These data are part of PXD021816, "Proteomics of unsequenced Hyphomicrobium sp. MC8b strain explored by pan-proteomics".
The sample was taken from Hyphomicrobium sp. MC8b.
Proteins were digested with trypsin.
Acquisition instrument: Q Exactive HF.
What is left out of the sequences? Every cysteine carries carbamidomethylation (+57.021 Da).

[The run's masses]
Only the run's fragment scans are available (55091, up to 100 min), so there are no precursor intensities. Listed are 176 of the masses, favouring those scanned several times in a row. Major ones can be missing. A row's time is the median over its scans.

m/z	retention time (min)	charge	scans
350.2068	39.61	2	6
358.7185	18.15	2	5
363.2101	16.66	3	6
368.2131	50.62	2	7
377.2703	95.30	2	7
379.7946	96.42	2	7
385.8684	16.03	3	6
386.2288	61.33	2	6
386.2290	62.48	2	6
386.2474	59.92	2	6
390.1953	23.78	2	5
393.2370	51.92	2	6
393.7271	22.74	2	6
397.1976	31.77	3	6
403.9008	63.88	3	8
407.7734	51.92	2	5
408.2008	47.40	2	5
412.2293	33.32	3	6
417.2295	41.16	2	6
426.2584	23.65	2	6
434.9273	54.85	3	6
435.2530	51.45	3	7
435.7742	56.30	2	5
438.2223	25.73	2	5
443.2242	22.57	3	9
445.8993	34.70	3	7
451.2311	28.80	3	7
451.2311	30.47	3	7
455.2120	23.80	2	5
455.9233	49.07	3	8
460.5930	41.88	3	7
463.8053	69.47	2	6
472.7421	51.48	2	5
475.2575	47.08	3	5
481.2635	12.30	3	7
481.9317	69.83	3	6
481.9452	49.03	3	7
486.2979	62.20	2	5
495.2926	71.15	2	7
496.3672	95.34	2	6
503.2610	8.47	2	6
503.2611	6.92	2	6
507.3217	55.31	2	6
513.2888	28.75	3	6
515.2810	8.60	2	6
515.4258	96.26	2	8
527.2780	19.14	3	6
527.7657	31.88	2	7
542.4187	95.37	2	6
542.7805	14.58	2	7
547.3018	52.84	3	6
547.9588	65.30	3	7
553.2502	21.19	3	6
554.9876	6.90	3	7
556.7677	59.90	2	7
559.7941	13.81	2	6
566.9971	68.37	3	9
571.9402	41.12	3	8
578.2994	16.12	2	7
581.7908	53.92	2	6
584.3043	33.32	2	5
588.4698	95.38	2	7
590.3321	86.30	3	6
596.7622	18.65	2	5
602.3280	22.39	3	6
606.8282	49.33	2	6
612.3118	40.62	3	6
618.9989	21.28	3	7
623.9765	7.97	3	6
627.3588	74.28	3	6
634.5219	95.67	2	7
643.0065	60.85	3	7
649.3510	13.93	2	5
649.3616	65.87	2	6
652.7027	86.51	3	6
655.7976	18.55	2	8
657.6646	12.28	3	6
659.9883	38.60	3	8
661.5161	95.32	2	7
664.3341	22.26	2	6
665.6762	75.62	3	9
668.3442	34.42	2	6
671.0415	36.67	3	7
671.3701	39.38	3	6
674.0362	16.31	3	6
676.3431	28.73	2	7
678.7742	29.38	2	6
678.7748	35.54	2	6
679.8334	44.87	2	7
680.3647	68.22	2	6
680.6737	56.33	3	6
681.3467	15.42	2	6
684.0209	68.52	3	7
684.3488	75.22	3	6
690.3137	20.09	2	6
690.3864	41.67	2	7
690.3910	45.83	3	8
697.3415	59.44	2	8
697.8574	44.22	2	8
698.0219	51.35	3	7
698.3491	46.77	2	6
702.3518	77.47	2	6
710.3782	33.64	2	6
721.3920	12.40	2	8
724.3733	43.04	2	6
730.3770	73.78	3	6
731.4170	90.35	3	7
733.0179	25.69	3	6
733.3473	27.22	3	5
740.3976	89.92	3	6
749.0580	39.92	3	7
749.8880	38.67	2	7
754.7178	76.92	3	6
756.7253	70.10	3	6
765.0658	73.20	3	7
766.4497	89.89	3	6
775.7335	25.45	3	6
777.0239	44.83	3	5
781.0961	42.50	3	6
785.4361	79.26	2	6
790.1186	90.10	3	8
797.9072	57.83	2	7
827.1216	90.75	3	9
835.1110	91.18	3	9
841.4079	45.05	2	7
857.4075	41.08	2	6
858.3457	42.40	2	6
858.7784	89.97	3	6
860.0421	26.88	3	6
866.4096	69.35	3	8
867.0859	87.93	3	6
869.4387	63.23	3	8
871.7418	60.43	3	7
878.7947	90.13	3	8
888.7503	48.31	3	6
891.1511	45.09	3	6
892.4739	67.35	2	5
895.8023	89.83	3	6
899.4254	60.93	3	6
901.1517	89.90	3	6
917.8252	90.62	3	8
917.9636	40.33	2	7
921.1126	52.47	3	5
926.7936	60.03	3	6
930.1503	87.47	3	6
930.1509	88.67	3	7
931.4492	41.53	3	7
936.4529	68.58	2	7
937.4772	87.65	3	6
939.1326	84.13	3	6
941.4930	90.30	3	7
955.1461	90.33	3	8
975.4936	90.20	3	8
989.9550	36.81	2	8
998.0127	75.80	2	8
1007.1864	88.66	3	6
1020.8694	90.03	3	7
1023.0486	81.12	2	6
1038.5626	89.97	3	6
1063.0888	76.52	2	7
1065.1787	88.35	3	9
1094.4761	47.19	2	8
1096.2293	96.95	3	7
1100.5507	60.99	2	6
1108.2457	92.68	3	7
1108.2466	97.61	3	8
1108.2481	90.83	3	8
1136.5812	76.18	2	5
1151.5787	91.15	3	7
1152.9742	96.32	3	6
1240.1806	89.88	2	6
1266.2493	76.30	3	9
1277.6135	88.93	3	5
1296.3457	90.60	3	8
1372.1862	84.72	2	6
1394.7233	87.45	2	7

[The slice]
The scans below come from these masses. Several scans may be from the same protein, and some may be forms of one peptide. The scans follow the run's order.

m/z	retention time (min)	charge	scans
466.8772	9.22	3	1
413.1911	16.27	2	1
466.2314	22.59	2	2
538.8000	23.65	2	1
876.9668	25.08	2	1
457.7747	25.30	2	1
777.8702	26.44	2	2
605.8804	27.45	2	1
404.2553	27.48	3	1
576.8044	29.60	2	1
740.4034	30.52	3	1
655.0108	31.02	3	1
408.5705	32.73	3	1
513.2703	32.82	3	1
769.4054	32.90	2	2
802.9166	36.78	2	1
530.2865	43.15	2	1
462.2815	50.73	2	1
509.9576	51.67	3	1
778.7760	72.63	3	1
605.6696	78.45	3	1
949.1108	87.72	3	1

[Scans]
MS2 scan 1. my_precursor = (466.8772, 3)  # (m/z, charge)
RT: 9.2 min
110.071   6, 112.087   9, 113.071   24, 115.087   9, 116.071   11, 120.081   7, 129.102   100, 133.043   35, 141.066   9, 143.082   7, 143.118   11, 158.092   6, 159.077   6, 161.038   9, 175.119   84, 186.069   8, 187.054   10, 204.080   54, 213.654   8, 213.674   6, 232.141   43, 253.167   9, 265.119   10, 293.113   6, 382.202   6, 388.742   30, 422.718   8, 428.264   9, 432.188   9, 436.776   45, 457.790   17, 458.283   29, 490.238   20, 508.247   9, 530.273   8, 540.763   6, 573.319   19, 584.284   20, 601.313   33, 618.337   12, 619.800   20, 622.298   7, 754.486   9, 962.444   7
Peak assignments: 175.119: y(1), 232.141: y(2), 508.247: y(4), 622.298: y(5), 490.238: y(8)^2, 540.763: y(9)^2, 584.284: y(10)^2, 619.800: y(11)^2, 158.092: y(1)-17, 962.444: y(8)-17, 133.043: a(1), 204.080: a(2), 112.087: imm R-17, 120.081: imm F
Candidate peptides:
1) CASTSNRNFEGR: 0.99

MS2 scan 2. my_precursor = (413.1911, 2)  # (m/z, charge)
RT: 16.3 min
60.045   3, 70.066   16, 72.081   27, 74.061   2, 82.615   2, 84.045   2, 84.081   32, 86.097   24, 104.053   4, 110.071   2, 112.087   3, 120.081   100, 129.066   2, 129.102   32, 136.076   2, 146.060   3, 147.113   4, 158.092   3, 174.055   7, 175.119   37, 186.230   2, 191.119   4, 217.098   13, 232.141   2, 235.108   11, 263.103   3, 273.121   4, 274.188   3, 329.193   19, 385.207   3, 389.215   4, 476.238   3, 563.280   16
Peak assignments: 175.119: y(1), 389.215: y(3), 563.280: y(5), 263.103: b(2), 158.092: y(1)-17, 273.121: y(2)-17, 235.108: a(2), 60.045: imm S, 72.081: imm V, 112.087: imm R-17, 120.081: imm F
Candidate peptides:
1) FDSSVDR: 0.55
2) something else: 0.45

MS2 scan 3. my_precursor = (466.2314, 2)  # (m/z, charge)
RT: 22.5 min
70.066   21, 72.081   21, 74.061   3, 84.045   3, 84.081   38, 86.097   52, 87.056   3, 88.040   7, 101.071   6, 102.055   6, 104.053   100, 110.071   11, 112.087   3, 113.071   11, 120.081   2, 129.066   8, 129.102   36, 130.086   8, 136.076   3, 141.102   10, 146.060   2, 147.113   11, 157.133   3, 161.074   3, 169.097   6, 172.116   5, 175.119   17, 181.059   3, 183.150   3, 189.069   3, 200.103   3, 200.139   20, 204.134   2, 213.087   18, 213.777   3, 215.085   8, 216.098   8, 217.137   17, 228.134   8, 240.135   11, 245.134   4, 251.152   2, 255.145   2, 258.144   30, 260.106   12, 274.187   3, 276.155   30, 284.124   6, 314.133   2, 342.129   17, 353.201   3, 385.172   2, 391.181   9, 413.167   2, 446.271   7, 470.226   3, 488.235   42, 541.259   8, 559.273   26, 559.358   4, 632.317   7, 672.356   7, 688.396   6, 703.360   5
Peak assignments: 147.113: y(1), 276.155: y(2), 391.181: y(3), 488.235: y(4), 559.273: y(5), 672.356: y(6), 129.066: b(2), 260.106: b(3), 129.102: y(1)-18, 130.086: y(1)-17, 258.144: y(2)-18, 470.226: y(4)-18, 541.259: y(5)-18, 101.071: a(2), 141.102: int. AP-28, 161.074: int. GM-28, 169.097: int. AP, 189.069: int. GM, 213.087: int. PD, 284.124: int. APD, 342.129: int. PDE, 413.167: int. APDE, 70.066: imm P, 84.045: imm E-18, 84.081: imm K-17, 86.097: imm L/I, 88.040: imm D, 102.055: imm E, 104.053: imm M
Candidate peptides:
1) AGMIAPDEK: 0.99

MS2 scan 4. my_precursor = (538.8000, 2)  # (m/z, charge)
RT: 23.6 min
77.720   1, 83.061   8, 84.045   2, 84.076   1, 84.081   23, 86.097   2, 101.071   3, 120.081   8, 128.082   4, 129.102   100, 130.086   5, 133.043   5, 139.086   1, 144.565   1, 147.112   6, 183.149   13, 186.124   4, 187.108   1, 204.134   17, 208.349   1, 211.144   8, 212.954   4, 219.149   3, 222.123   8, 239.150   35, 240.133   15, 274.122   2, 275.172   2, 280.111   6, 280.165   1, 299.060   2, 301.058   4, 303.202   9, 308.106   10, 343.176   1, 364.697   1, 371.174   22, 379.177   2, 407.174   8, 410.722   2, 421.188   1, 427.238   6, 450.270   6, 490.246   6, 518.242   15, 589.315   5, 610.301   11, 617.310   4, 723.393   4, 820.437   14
Peak assignments: 147.112: y(1), 204.134: y(2), 303.202: y(3), 450.270: y(4), 610.301: y(5), 820.437: y(7), 410.722: y(7)^2, 129.102: y(1)-18, 130.086: y(1)-17, 186.124: y(2)-18, 187.108: y(2)-17, 239.150: b(2)-18, 240.133: b(2)-17, 101.071: a(1), 371.174: int. PIC, 407.174: int. CFV, 421.188: int. ICF, 518.242: int. PICF, 617.310: int. PICFV, 84.045: imm Q-17, 84.081: imm K-17, 86.097: imm L/I, 120.081: imm F, 133.043: imm C(cam)
Candidate peptides:
1) QKPICFVGK: 0.99

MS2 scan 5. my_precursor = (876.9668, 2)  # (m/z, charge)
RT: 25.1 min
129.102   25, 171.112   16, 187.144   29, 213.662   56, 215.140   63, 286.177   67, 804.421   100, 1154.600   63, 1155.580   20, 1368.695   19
Peak assignments: 804.421: y(7), 1154.600: y(10), 1368.695: y(12), 215.140: b(2), 286.177: b(3), 129.102: y(1)-18, 187.144: a(2), 171.112: int. AV
Candidate peptides:
1) TLAVVDHNVPTTDRSK: 0.90

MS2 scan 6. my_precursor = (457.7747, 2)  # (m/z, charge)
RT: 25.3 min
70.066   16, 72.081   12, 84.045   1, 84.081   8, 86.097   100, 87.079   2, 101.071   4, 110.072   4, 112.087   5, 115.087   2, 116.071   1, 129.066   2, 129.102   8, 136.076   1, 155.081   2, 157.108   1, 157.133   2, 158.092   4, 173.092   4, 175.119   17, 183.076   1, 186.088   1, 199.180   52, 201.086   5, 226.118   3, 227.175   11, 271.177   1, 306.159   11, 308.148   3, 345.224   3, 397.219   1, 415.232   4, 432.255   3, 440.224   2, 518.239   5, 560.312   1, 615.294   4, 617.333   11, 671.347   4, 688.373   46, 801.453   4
Peak assignments: 175.119: y(1), 345.224: y(3), 432.255: y(4), 560.312: y(5), 617.333: y(6), 688.373: y(7), 801.453: y(8), 227.175: b(2), 157.108: y(1)-18, 158.092: y(1)-17, 271.177: y(2)-17, 415.232: y(4)-17, 671.347: y(7)-17, 199.180: a(2), 129.066: int. AG, 186.088: int. GQ, 84.045: imm Q-17, 86.097: imm L/I, 101.071: imm Q, 112.087: imm R-17
Candidate peptides:
1) LLAGQSGLR: 0.99

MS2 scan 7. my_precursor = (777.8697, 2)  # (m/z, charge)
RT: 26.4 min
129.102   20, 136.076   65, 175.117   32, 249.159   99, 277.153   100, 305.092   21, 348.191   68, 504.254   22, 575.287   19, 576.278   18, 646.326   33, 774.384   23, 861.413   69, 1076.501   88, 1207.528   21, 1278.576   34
Peak assignments: 175.117: y(1), 504.254: y(4), 575.287: y(5), 646.326: y(6), 774.384: y(7), 861.413: y(8), 1076.501: y(10), 1207.528: y(11), 1278.576: y(12), 277.153: b(2), 348.191: b(3), 249.159: a(2), 136.076: imm Y
Candidate peptides:
1) LYAMSQSQAAQSNR: 0.99

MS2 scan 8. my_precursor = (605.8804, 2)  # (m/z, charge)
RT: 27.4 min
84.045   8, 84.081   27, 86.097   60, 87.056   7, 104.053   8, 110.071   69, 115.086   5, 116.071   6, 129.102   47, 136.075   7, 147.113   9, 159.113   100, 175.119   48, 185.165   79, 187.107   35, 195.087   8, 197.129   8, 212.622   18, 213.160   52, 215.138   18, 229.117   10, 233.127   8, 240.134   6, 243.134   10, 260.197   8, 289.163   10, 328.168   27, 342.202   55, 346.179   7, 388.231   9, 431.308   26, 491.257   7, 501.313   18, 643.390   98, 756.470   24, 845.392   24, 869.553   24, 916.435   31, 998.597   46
Peak assignments: 175.119: y(1), 431.308: y(3), 643.390: y(5), 756.470: y(6), 869.553: y(7), 998.597: y(8), 213.160: b(2), 342.202: b(3), 185.165: a(2), 215.138: int. EL-28, 229.117: int. VE, 243.134: int. EL, 84.045: imm E-18, 84.081: imm K-17, 86.097: imm L/I
Candidate peptides:
1) LVELIPDKKR: 0.50
2) IVELIPDKKR: 0.50
Leucine and isoleucine cannot be told apart here.

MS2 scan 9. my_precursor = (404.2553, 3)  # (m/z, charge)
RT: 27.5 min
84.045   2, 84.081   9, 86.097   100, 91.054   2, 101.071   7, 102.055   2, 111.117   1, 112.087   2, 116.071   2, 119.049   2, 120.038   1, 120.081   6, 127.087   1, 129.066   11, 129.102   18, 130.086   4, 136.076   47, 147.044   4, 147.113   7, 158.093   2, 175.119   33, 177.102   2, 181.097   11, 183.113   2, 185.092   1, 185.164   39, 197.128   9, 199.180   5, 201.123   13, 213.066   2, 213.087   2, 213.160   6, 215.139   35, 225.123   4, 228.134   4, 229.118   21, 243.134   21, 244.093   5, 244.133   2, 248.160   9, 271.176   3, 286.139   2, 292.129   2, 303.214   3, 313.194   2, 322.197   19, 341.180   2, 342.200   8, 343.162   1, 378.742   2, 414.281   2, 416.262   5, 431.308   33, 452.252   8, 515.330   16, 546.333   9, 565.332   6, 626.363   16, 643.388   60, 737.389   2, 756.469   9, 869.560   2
Peak assignments: 175.119: y(1), 303.214: y(2), 431.308: y(3), 546.333: y(4), 643.388: y(5), 322.197: y(5)^2, 756.469: y(6), 378.742: y(6)^2, 869.560: y(7), 213.160: b(2), 342.200: b(3), 158.093: y(1)-17, 414.281: y(3)-17, 626.363: y(5)-17, 313.194: y(5)-18^2, 185.164: a(2), 185.092: int. PD-28, 201.123: int. VE-28, 213.087: int. PD, 215.139: int. EL-28, 225.123: int. EL-18, 229.118: int. VE, 243.134: int. EL, 341.180: int. PDK, 84.045: imm E-18, 84.081: imm K-17, 86.097: imm L/I, 102.055: imm E, 112.087: imm R-17
Candidate peptides:
1) LVELIPDKKR: 0.50
2) IVELIPDKKR: 0.50
Leucine and isoleucine cannot be told apart here.

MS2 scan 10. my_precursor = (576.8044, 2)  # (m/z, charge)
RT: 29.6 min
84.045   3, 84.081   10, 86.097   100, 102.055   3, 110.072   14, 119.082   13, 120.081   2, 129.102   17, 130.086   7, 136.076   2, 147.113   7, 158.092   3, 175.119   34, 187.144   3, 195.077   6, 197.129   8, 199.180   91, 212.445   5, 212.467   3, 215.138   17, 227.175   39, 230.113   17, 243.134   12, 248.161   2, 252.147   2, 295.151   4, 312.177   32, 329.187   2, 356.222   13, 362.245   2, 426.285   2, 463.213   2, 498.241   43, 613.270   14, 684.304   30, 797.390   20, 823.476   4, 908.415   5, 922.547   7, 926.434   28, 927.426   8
Peak assignments: 175.119: y(1), 312.177: y(2), 797.390: y(7), 926.434: y(8), 227.175: b(2), 356.222: b(3), 158.092: y(1)-17, 295.151: y(2)-17, 908.415: y(8)-18, 199.180: a(2), 215.138: int. IE-28, 243.134: int. IE, 84.045: imm E-18, 86.097: imm L/I, 102.055: imm E, 110.072: imm H
Candidate peptides:
1) LIEVADAEHR: 0.45
2) something else: 0.55

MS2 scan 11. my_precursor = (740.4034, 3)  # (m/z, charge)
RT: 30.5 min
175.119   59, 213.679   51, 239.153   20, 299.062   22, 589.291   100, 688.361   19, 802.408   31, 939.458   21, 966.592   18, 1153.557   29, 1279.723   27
Peak assignments: 175.119: y(1), 589.291: y(5), 688.361: y(6), 802.408: y(7), 939.458: y(8), 1153.557: y(10), 966.592: b(9), 1279.723: b(12), 239.153: b(2)-17
Candidate peptides:
1) VRAPEKTLAVVDHNVPTTDR picked at isotope +1: 0.90

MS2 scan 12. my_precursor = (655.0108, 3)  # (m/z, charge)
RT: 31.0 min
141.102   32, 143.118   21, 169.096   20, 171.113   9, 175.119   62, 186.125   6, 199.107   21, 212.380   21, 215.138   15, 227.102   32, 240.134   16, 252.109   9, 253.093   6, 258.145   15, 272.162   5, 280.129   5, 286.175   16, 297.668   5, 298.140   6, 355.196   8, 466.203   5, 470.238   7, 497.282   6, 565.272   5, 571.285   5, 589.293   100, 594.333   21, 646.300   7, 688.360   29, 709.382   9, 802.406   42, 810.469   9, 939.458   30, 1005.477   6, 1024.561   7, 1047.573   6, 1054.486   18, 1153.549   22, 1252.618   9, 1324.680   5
Peak assignments: 175.119: y(1), 589.293: y(5), 688.360: y(6), 802.406: y(7), 939.458: y(8), 470.238: y(8)^2, 1054.486: y(9), 1153.549: y(10), 1252.618: y(11), 169.096: b(2), 298.140: b(3), 810.469: b(8), 1024.561: b(10), 571.285: y(5)-18, 280.129: b(3)-18, 141.102: a(2), 143.118: int. AV-28, 171.113: int. AV, 199.107: int. PT, 215.138: int. TL, 227.102: int. PE, 240.134: int. EK-18, 252.109: int. HN, 253.093: int. DH, 258.145: int. EK, 286.175: int. TLA, 355.196: int. PEK, 466.203: int. VDHN
Candidate peptides:
1) APEKTLAVVDHNVPTTDR: 0.99

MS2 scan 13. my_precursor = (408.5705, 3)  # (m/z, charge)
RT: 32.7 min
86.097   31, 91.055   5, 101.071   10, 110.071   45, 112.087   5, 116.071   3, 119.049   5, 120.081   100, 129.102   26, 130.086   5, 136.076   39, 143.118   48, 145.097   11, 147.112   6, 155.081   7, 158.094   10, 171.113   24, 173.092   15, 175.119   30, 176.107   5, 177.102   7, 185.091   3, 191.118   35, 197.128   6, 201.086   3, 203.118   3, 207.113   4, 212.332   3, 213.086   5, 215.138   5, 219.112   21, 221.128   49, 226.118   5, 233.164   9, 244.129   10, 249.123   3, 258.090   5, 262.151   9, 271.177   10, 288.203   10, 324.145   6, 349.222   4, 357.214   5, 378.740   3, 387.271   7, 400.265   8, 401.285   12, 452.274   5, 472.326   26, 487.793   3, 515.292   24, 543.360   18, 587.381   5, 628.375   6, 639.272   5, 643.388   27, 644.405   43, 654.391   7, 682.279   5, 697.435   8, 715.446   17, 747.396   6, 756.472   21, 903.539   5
Peak assignments: 147.112: y(1), 400.265: y(3), 515.292: y(4), 643.388: y(5), 756.472: y(6), 378.740: y(6)^2, 903.539: y(7), 452.274: y(7)^2, 487.793: y(8)^2, 249.123: b(2), 129.102: y(1)-18, 130.086: y(1)-17, 221.128: a(2), 357.214: int. LKD, 86.097: imm L/I, 112.087: imm R-17, 120.081: imm F
Candidate peptides:
1) TFAFLKDRPK picked at isotope +1: 0.50
2) TFAFIKDRPK picked at isotope +1: 0.50
Leucine and isoleucine cannot be told apart here.

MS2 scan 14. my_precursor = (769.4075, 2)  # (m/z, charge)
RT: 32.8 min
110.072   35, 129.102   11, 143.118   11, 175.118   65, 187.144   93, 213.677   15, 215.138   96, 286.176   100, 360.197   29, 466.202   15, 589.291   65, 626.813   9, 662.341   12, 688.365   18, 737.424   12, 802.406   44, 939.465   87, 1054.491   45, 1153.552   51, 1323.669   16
Relative to scan 5, this peptide measures about 215.12 Da lighter. The peaks in common include scan 5's b(2) and b(3). Shifted by that mass: scan 5's y(7) to 589.291 (y(5) here), y(10) to 939.465 (y(8) here), y(12) to 1153.552 (y(10) here).
Peak assignments: 175.118: y(1), 589.291: y(5), 688.365: y(6), 802.406: y(7), 939.465: y(8), 1054.491: y(9), 1153.552: y(10), 626.813: y(11)^2, 1323.669: y(12), 662.341: y(12)^2, 215.138: b(2), 286.176: b(3), 187.144: a(2), 466.202: int. VDHN, 110.072: imm H
Candidate peptides:
1) TLAVVDHNVPTTDR: 0.90

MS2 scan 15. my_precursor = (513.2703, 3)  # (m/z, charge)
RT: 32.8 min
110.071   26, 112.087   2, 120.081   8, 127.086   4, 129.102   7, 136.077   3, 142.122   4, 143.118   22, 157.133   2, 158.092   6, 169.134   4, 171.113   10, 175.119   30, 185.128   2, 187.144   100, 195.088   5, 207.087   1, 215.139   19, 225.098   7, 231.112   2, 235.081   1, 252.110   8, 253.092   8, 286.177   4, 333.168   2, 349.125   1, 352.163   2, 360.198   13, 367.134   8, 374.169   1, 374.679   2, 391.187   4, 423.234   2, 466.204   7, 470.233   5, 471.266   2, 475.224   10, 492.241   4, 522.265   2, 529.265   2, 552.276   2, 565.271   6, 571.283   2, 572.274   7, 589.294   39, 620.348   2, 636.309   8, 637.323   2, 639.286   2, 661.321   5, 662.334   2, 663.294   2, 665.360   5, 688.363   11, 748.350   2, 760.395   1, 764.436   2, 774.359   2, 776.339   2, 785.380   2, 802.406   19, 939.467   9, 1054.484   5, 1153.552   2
Same neutral mass as scan 14, at another charge and at about the same time. Recurring here: scan 14's y(1), y(5), y(6), y(7), y(8), y(9), y(10) and y(12)^2.
Peak assignments: 175.119: y(1), 391.187: y(3), 492.241: y(4), 589.294: y(5), 688.363: y(6), 802.406: y(7), 939.467: y(8), 470.233: y(8)^2, 1054.484: y(9), 1153.552: y(10), 662.334: y(12)^2, 215.139: b(2), 286.177: b(3), 158.092: y(1)-17, 374.169: y(3)-17, 571.283: y(5)-18, 572.274: y(5)-17, 785.380: y(7)-17, 187.144: a(2), 143.118: int. AV-28, 157.133: int. LA-28, 171.113: int. AV, 185.128: int. LA, 225.098: int. DH-28, 252.110: int. HN, 253.092: int. DH, 352.163: int. VDH, 367.134: int. DHN, 466.204: int. VDHN, 110.071: imm H, 112.087: imm R-17
Candidate peptides:
1) TLAVVDHNVPTTDR: 0.99

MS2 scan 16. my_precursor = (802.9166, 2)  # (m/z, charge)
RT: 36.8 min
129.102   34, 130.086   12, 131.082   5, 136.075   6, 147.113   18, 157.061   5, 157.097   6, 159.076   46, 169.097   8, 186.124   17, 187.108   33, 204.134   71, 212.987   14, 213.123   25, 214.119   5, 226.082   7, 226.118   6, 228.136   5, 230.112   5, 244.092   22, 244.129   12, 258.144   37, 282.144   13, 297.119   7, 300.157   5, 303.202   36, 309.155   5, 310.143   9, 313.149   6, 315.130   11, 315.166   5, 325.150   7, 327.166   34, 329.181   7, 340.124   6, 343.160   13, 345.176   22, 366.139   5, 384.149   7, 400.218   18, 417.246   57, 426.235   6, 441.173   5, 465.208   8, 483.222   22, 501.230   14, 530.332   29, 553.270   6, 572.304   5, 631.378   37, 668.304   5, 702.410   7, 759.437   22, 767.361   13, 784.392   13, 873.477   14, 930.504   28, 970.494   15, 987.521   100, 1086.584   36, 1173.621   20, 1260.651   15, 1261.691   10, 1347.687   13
Peak assignments: 147.113: y(1), 204.134: y(2), 303.202: y(3), 417.246: y(4), 1086.584: y(12), 1173.621: y(13), 1260.651: y(14), 1347.687: y(15), 159.076: b(2), 258.144: b(3), 345.176: b(4), 129.102: y(1)-18, 130.086: y(1)-17, 186.124: y(2)-18, 187.108: y(2)-17, 400.218: y(4)-17, 327.166: b(4)-18, 501.230: b(6)-18, 131.082: a(2), 157.097: int. GV, 214.119: int. VN, 226.118: int. GVS-18, 228.136: int. IGG, 230.112: int. GAT, 244.129: int. GVS, 315.166: int. TVN, 329.181: int. GATV
Candidate peptides:
1) TGVSSSIGGNGATVNVGK: 0.99

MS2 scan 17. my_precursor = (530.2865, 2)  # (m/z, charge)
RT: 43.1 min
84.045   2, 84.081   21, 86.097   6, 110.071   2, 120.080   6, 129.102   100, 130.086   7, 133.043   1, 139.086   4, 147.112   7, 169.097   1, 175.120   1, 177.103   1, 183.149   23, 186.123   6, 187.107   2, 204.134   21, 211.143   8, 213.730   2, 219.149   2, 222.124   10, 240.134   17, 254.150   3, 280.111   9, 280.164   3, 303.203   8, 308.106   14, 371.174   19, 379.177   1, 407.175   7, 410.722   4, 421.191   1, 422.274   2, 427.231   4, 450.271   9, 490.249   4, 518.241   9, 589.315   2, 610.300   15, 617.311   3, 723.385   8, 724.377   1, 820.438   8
Compared with scan 4, this peptide measures about 17.03 Da lighter. Shared peaks include that scan's y(1), y(2), y(3), y(7) and y(7)^2.
Peak assignments: 147.112: y(1), 204.134: y(2), 303.203: y(3), 723.385: y(6), 820.438: y(7), 410.722: y(7)^2, 240.134: b(2), 450.271: b(4), 610.300: b(5), 129.102: y(1)-18, 130.086: y(1)-17, 186.123: y(2)-18, 187.107: y(2)-17, 222.124: b(2)-18, 84.045: a(1), 422.274: a(4), 371.174: int. PIC, 407.175: int. CFV, 421.191: int. ICF, 518.241: int. PICF, 617.311: int. PICFV, 84.081: imm K-17, 86.097: imm L/I, 120.080: imm F, 133.043: imm C(cam)
Candidate peptides:
1) (pyro)-QKPICFVGK: 0.99

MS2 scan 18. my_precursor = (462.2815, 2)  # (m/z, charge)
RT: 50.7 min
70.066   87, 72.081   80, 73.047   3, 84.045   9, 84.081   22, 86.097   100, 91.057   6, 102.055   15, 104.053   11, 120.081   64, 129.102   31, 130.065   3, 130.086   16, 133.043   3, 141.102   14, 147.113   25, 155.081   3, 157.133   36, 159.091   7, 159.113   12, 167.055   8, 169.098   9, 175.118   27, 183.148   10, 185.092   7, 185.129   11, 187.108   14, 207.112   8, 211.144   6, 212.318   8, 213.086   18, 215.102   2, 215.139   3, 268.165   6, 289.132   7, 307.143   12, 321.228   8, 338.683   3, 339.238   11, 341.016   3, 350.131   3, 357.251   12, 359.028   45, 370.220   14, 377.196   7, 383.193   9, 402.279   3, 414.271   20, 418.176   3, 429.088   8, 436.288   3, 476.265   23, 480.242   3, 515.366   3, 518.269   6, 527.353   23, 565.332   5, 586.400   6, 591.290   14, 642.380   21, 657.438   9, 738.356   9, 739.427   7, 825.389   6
Peak assignments: 147.113: y(1), 357.251: y(3), 414.271: y(4), 527.353: y(5), 642.380: y(6), 739.427: y(7), 370.220: y(7)^2, 185.129: b(2), 129.102: y(1)-18, 130.086: y(1)-17, 339.238: y(3)-18, 157.133: a(2), 268.165: int. LGP, 383.193: int. PDLG, 480.242: int. PDLGP, 70.066: imm P, 84.081: imm K-17, 86.097: imm L/I
Candidate peptides:
1) LAPDLGPLK: 0.99
Probable co-eluting peptide: VSFDVAMR, 2+, precursor 462.73. Ions: 175.118: y(1), 187.108: b(2), 377.196: y(3), 476.265: y(4), 591.290: y(5), 738.356: y(6), 825.389: y(7)

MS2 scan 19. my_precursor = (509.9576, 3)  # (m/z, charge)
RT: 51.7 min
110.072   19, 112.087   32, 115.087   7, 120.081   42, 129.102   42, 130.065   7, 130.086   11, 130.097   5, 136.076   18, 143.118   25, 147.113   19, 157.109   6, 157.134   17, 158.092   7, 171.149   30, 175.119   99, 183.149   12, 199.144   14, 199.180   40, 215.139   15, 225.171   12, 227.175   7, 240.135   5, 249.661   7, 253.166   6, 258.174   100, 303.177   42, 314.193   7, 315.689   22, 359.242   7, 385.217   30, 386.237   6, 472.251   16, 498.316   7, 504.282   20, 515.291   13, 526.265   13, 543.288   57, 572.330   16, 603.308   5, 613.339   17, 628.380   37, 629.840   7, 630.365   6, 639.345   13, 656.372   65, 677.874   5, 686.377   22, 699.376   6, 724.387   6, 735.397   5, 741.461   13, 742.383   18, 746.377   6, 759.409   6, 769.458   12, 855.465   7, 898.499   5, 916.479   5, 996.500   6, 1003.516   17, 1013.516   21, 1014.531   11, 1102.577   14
Peak assignments: 175.119: y(1), 629.840: y(11)^2, 686.377: y(12)^2, 385.217: b(3), 472.251: b(4), 543.288: b(5), 656.372: b(6), 769.458: b(7), 898.499: b(8), 1013.516: b(9), 157.109: y(1)-18, 158.092: y(1)-17, 855.465: y(7)-17, 253.166: b(2)-17, 526.265: b(5)-17, 639.345: b(6)-17, 996.500: b(9)-17, 515.291: a(5), 628.380: a(6), 741.461: a(7), 504.282: parent-17^3, 112.087: imm R-17
Candidate peptides:
1) RLDSALLEDAIK(fo)R: 0.25
2) something else: 0.75

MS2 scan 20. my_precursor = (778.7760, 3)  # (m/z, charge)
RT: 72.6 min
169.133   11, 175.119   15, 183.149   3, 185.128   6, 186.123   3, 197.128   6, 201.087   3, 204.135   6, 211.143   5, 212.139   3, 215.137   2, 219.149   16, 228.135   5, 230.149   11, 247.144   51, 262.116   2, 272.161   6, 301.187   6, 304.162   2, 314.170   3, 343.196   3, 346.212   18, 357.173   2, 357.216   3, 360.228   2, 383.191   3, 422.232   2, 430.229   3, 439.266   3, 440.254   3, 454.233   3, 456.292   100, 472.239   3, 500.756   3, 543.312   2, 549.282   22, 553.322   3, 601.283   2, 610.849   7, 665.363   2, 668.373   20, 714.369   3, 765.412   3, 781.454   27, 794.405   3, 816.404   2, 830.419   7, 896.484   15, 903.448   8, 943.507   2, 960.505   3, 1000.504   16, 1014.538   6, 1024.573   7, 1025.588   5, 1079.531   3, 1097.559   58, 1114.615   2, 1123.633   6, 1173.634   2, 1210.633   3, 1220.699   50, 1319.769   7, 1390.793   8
Peak assignments: -
Candidate peptides: unidentified

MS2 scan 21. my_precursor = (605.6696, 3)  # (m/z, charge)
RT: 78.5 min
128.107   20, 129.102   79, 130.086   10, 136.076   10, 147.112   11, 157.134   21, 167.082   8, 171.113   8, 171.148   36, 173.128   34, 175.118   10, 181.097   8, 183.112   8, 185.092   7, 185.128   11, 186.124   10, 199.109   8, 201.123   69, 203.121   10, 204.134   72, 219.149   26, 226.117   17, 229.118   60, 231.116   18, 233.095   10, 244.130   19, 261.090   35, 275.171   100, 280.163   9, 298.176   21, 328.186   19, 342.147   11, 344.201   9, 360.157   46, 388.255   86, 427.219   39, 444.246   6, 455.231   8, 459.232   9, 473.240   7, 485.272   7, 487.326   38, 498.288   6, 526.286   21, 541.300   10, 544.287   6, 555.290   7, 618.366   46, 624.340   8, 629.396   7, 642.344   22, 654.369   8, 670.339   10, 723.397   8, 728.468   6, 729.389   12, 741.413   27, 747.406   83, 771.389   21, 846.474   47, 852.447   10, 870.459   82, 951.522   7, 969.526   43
Peak assignments: 147.112: y(1), 204.134: y(2), 275.171: y(3), 388.255: y(4), 487.326: y(5), 618.366: y(6), 747.406: y(7), 846.474: y(8), 201.123: b(2), 444.246: b(4), 541.300: b(5), 642.344: b(6), 741.413: b(7), 870.459: b(8), 969.526: b(9), 485.272: b(9)^2, 129.102: y(1)-18, 130.086: y(1)-17, 186.124: y(2)-18, 729.389: y(7)-18, 183.112: b(2)-18, 427.219: b(4)-17, 624.340: b(6)-18, 723.397: b(7)-18, 852.447: b(8)-18, 951.522: b(9)-18, 526.286: b(10)-17^2, 173.128: a(2), 157.134: int. LA-28, 171.113: int. PT-28, 181.097: int. PT-18, 185.128: int. LA, 199.109: int. PT, 203.121: int. MV-28, 229.118: int. VE, 231.116: int. MV, 233.095: int. EM-28, 244.130: int. DK, 261.090: int. EM, 298.176: int. PTV, 328.186: int. VEV, 342.147: int. VEM-18, 344.201: int. MVL, 360.157: int. VEM, 473.240: int. EMVL
Candidate peptides:
1) VTDKPTVEVVEMVLAGK: 0.99

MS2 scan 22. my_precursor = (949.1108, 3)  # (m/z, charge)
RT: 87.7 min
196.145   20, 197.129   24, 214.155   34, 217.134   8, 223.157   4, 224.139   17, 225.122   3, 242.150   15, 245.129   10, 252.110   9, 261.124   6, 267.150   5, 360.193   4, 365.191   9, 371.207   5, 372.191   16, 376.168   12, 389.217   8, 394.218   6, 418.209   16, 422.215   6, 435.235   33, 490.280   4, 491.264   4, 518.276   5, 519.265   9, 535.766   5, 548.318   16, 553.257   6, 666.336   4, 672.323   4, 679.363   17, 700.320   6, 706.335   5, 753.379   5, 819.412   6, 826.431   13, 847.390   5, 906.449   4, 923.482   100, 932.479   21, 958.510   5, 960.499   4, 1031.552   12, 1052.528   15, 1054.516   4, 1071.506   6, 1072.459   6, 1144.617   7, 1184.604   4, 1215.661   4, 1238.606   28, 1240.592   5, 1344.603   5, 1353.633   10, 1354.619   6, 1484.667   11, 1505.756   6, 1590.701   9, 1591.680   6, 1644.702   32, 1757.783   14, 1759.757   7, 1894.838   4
Peak assignments: 435.235: y(3), 548.318: y(4), 679.363: y(5), 826.431: y(6), 923.482: y(7), 1052.528: y(8), 1238.606: y(9), 1353.633: y(10), 1484.667: y(11), 1644.702: y(12), 1757.783: y(13), 1894.838: y(14), 242.150: b(2), 389.217: b(3), 418.209: y(3)-17, 906.449: y(7)-17, 224.139: b(2)-18, 225.122: b(2)-17, 371.207: b(3)-18, 372.191: b(3)-17, 518.276: b(4)-18, 519.265: b(4)-17, 706.335: b(6)-18, 819.412: b(7)-18, 1071.506: b(9)-17, 535.766: b(9)-18^2, 1184.604: b(10)-17, 672.323: b(11)-18^2, 1590.701: b(13)-17, 214.155: a(2), 217.134: int. PF-28, 245.129: int. PF, 252.110: int. NH, 261.124: int. PY, 365.191: int. INH, 376.168: int. PFM, 422.215: int. GINH
Candidate peptides:
1) QLFFMGINHICMDWEPFMLPYR: 0.99

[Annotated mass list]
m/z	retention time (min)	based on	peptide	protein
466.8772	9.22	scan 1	CASTSNRNFEGR	leuC
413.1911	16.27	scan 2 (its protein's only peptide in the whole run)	FDSSVDR (uncertain)	Peptidyl-prolyl cis-trans isomerase (A0A1I7N3M5), if the peptide is right (rests on one peptide)
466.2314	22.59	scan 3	AGMIAPDEK	leuC
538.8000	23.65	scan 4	QKPICFVGK	-
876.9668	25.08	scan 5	TLAVVDHNVPTTDRSK	leuC
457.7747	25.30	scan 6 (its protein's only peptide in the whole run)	LLAGQSGLR	3-oxoacyl-[acyl-carrier-protein] synthase 2 (N0BA67) (rests on one peptide)
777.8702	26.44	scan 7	LYAMSQSQAAQSNR	Uncharacterized protein (A0A1I7NVB0)
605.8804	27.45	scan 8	LVELIPDKKR (I or L uncertain)	MaoC domain-containing protein dehydratase (N0B7M1)
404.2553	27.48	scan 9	LVELIPDKKR (I or L uncertain)	MaoC domain-containing protein dehydratase (N0B7M1)
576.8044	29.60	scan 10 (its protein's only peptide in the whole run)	LIEVADAEHR (only a guess)	Alpha/beta hydrolase family protein (A0A1I7MUD3), if the peptide is right (rests on one peptide)
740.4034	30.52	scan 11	VRAPEKTLAVVDHNVPTTDR picked at isotope +1	leuC
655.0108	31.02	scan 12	APEKTLAVVDHNVPTTDR	leuC
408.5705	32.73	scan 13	TFAFLKDRPK picked at isotope +1 (I or L uncertain)	leuC
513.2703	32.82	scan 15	TLAVVDHNVPTTDR	leuC
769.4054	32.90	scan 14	TLAVVDHNVPTTDR	leuC
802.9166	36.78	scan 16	TGVSSSIGGNGATVNVGK	-
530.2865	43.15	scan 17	(pyro)-QKPICFVGK	-
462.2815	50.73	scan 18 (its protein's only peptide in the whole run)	LAPDLGPLK	Methyltransferase domain-containing protein (A0A1I7NW62) (rests on one peptide)
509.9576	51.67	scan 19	RLDSALLEDAIK(fo)R (only a guess)	Uncharacterized protein (A0A1I7NVB0), if the peptide is right
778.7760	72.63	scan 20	unlabelled	-
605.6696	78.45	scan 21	VTDKPTVEVVEMVLAGK	-
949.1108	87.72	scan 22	QLFFMGINHICMDWEPFMLPYR	-

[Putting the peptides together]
- Scans 1, 3, 5, 11, 12, 13, 14 and 15: 7 peptides of 3-isopropylmalate dehydratase large subunit (leuC, A0A1I7NT87, Hyphomicrobium facile). These scans cover residues 51-72, 230-248 and 425-436 of its 467 residues.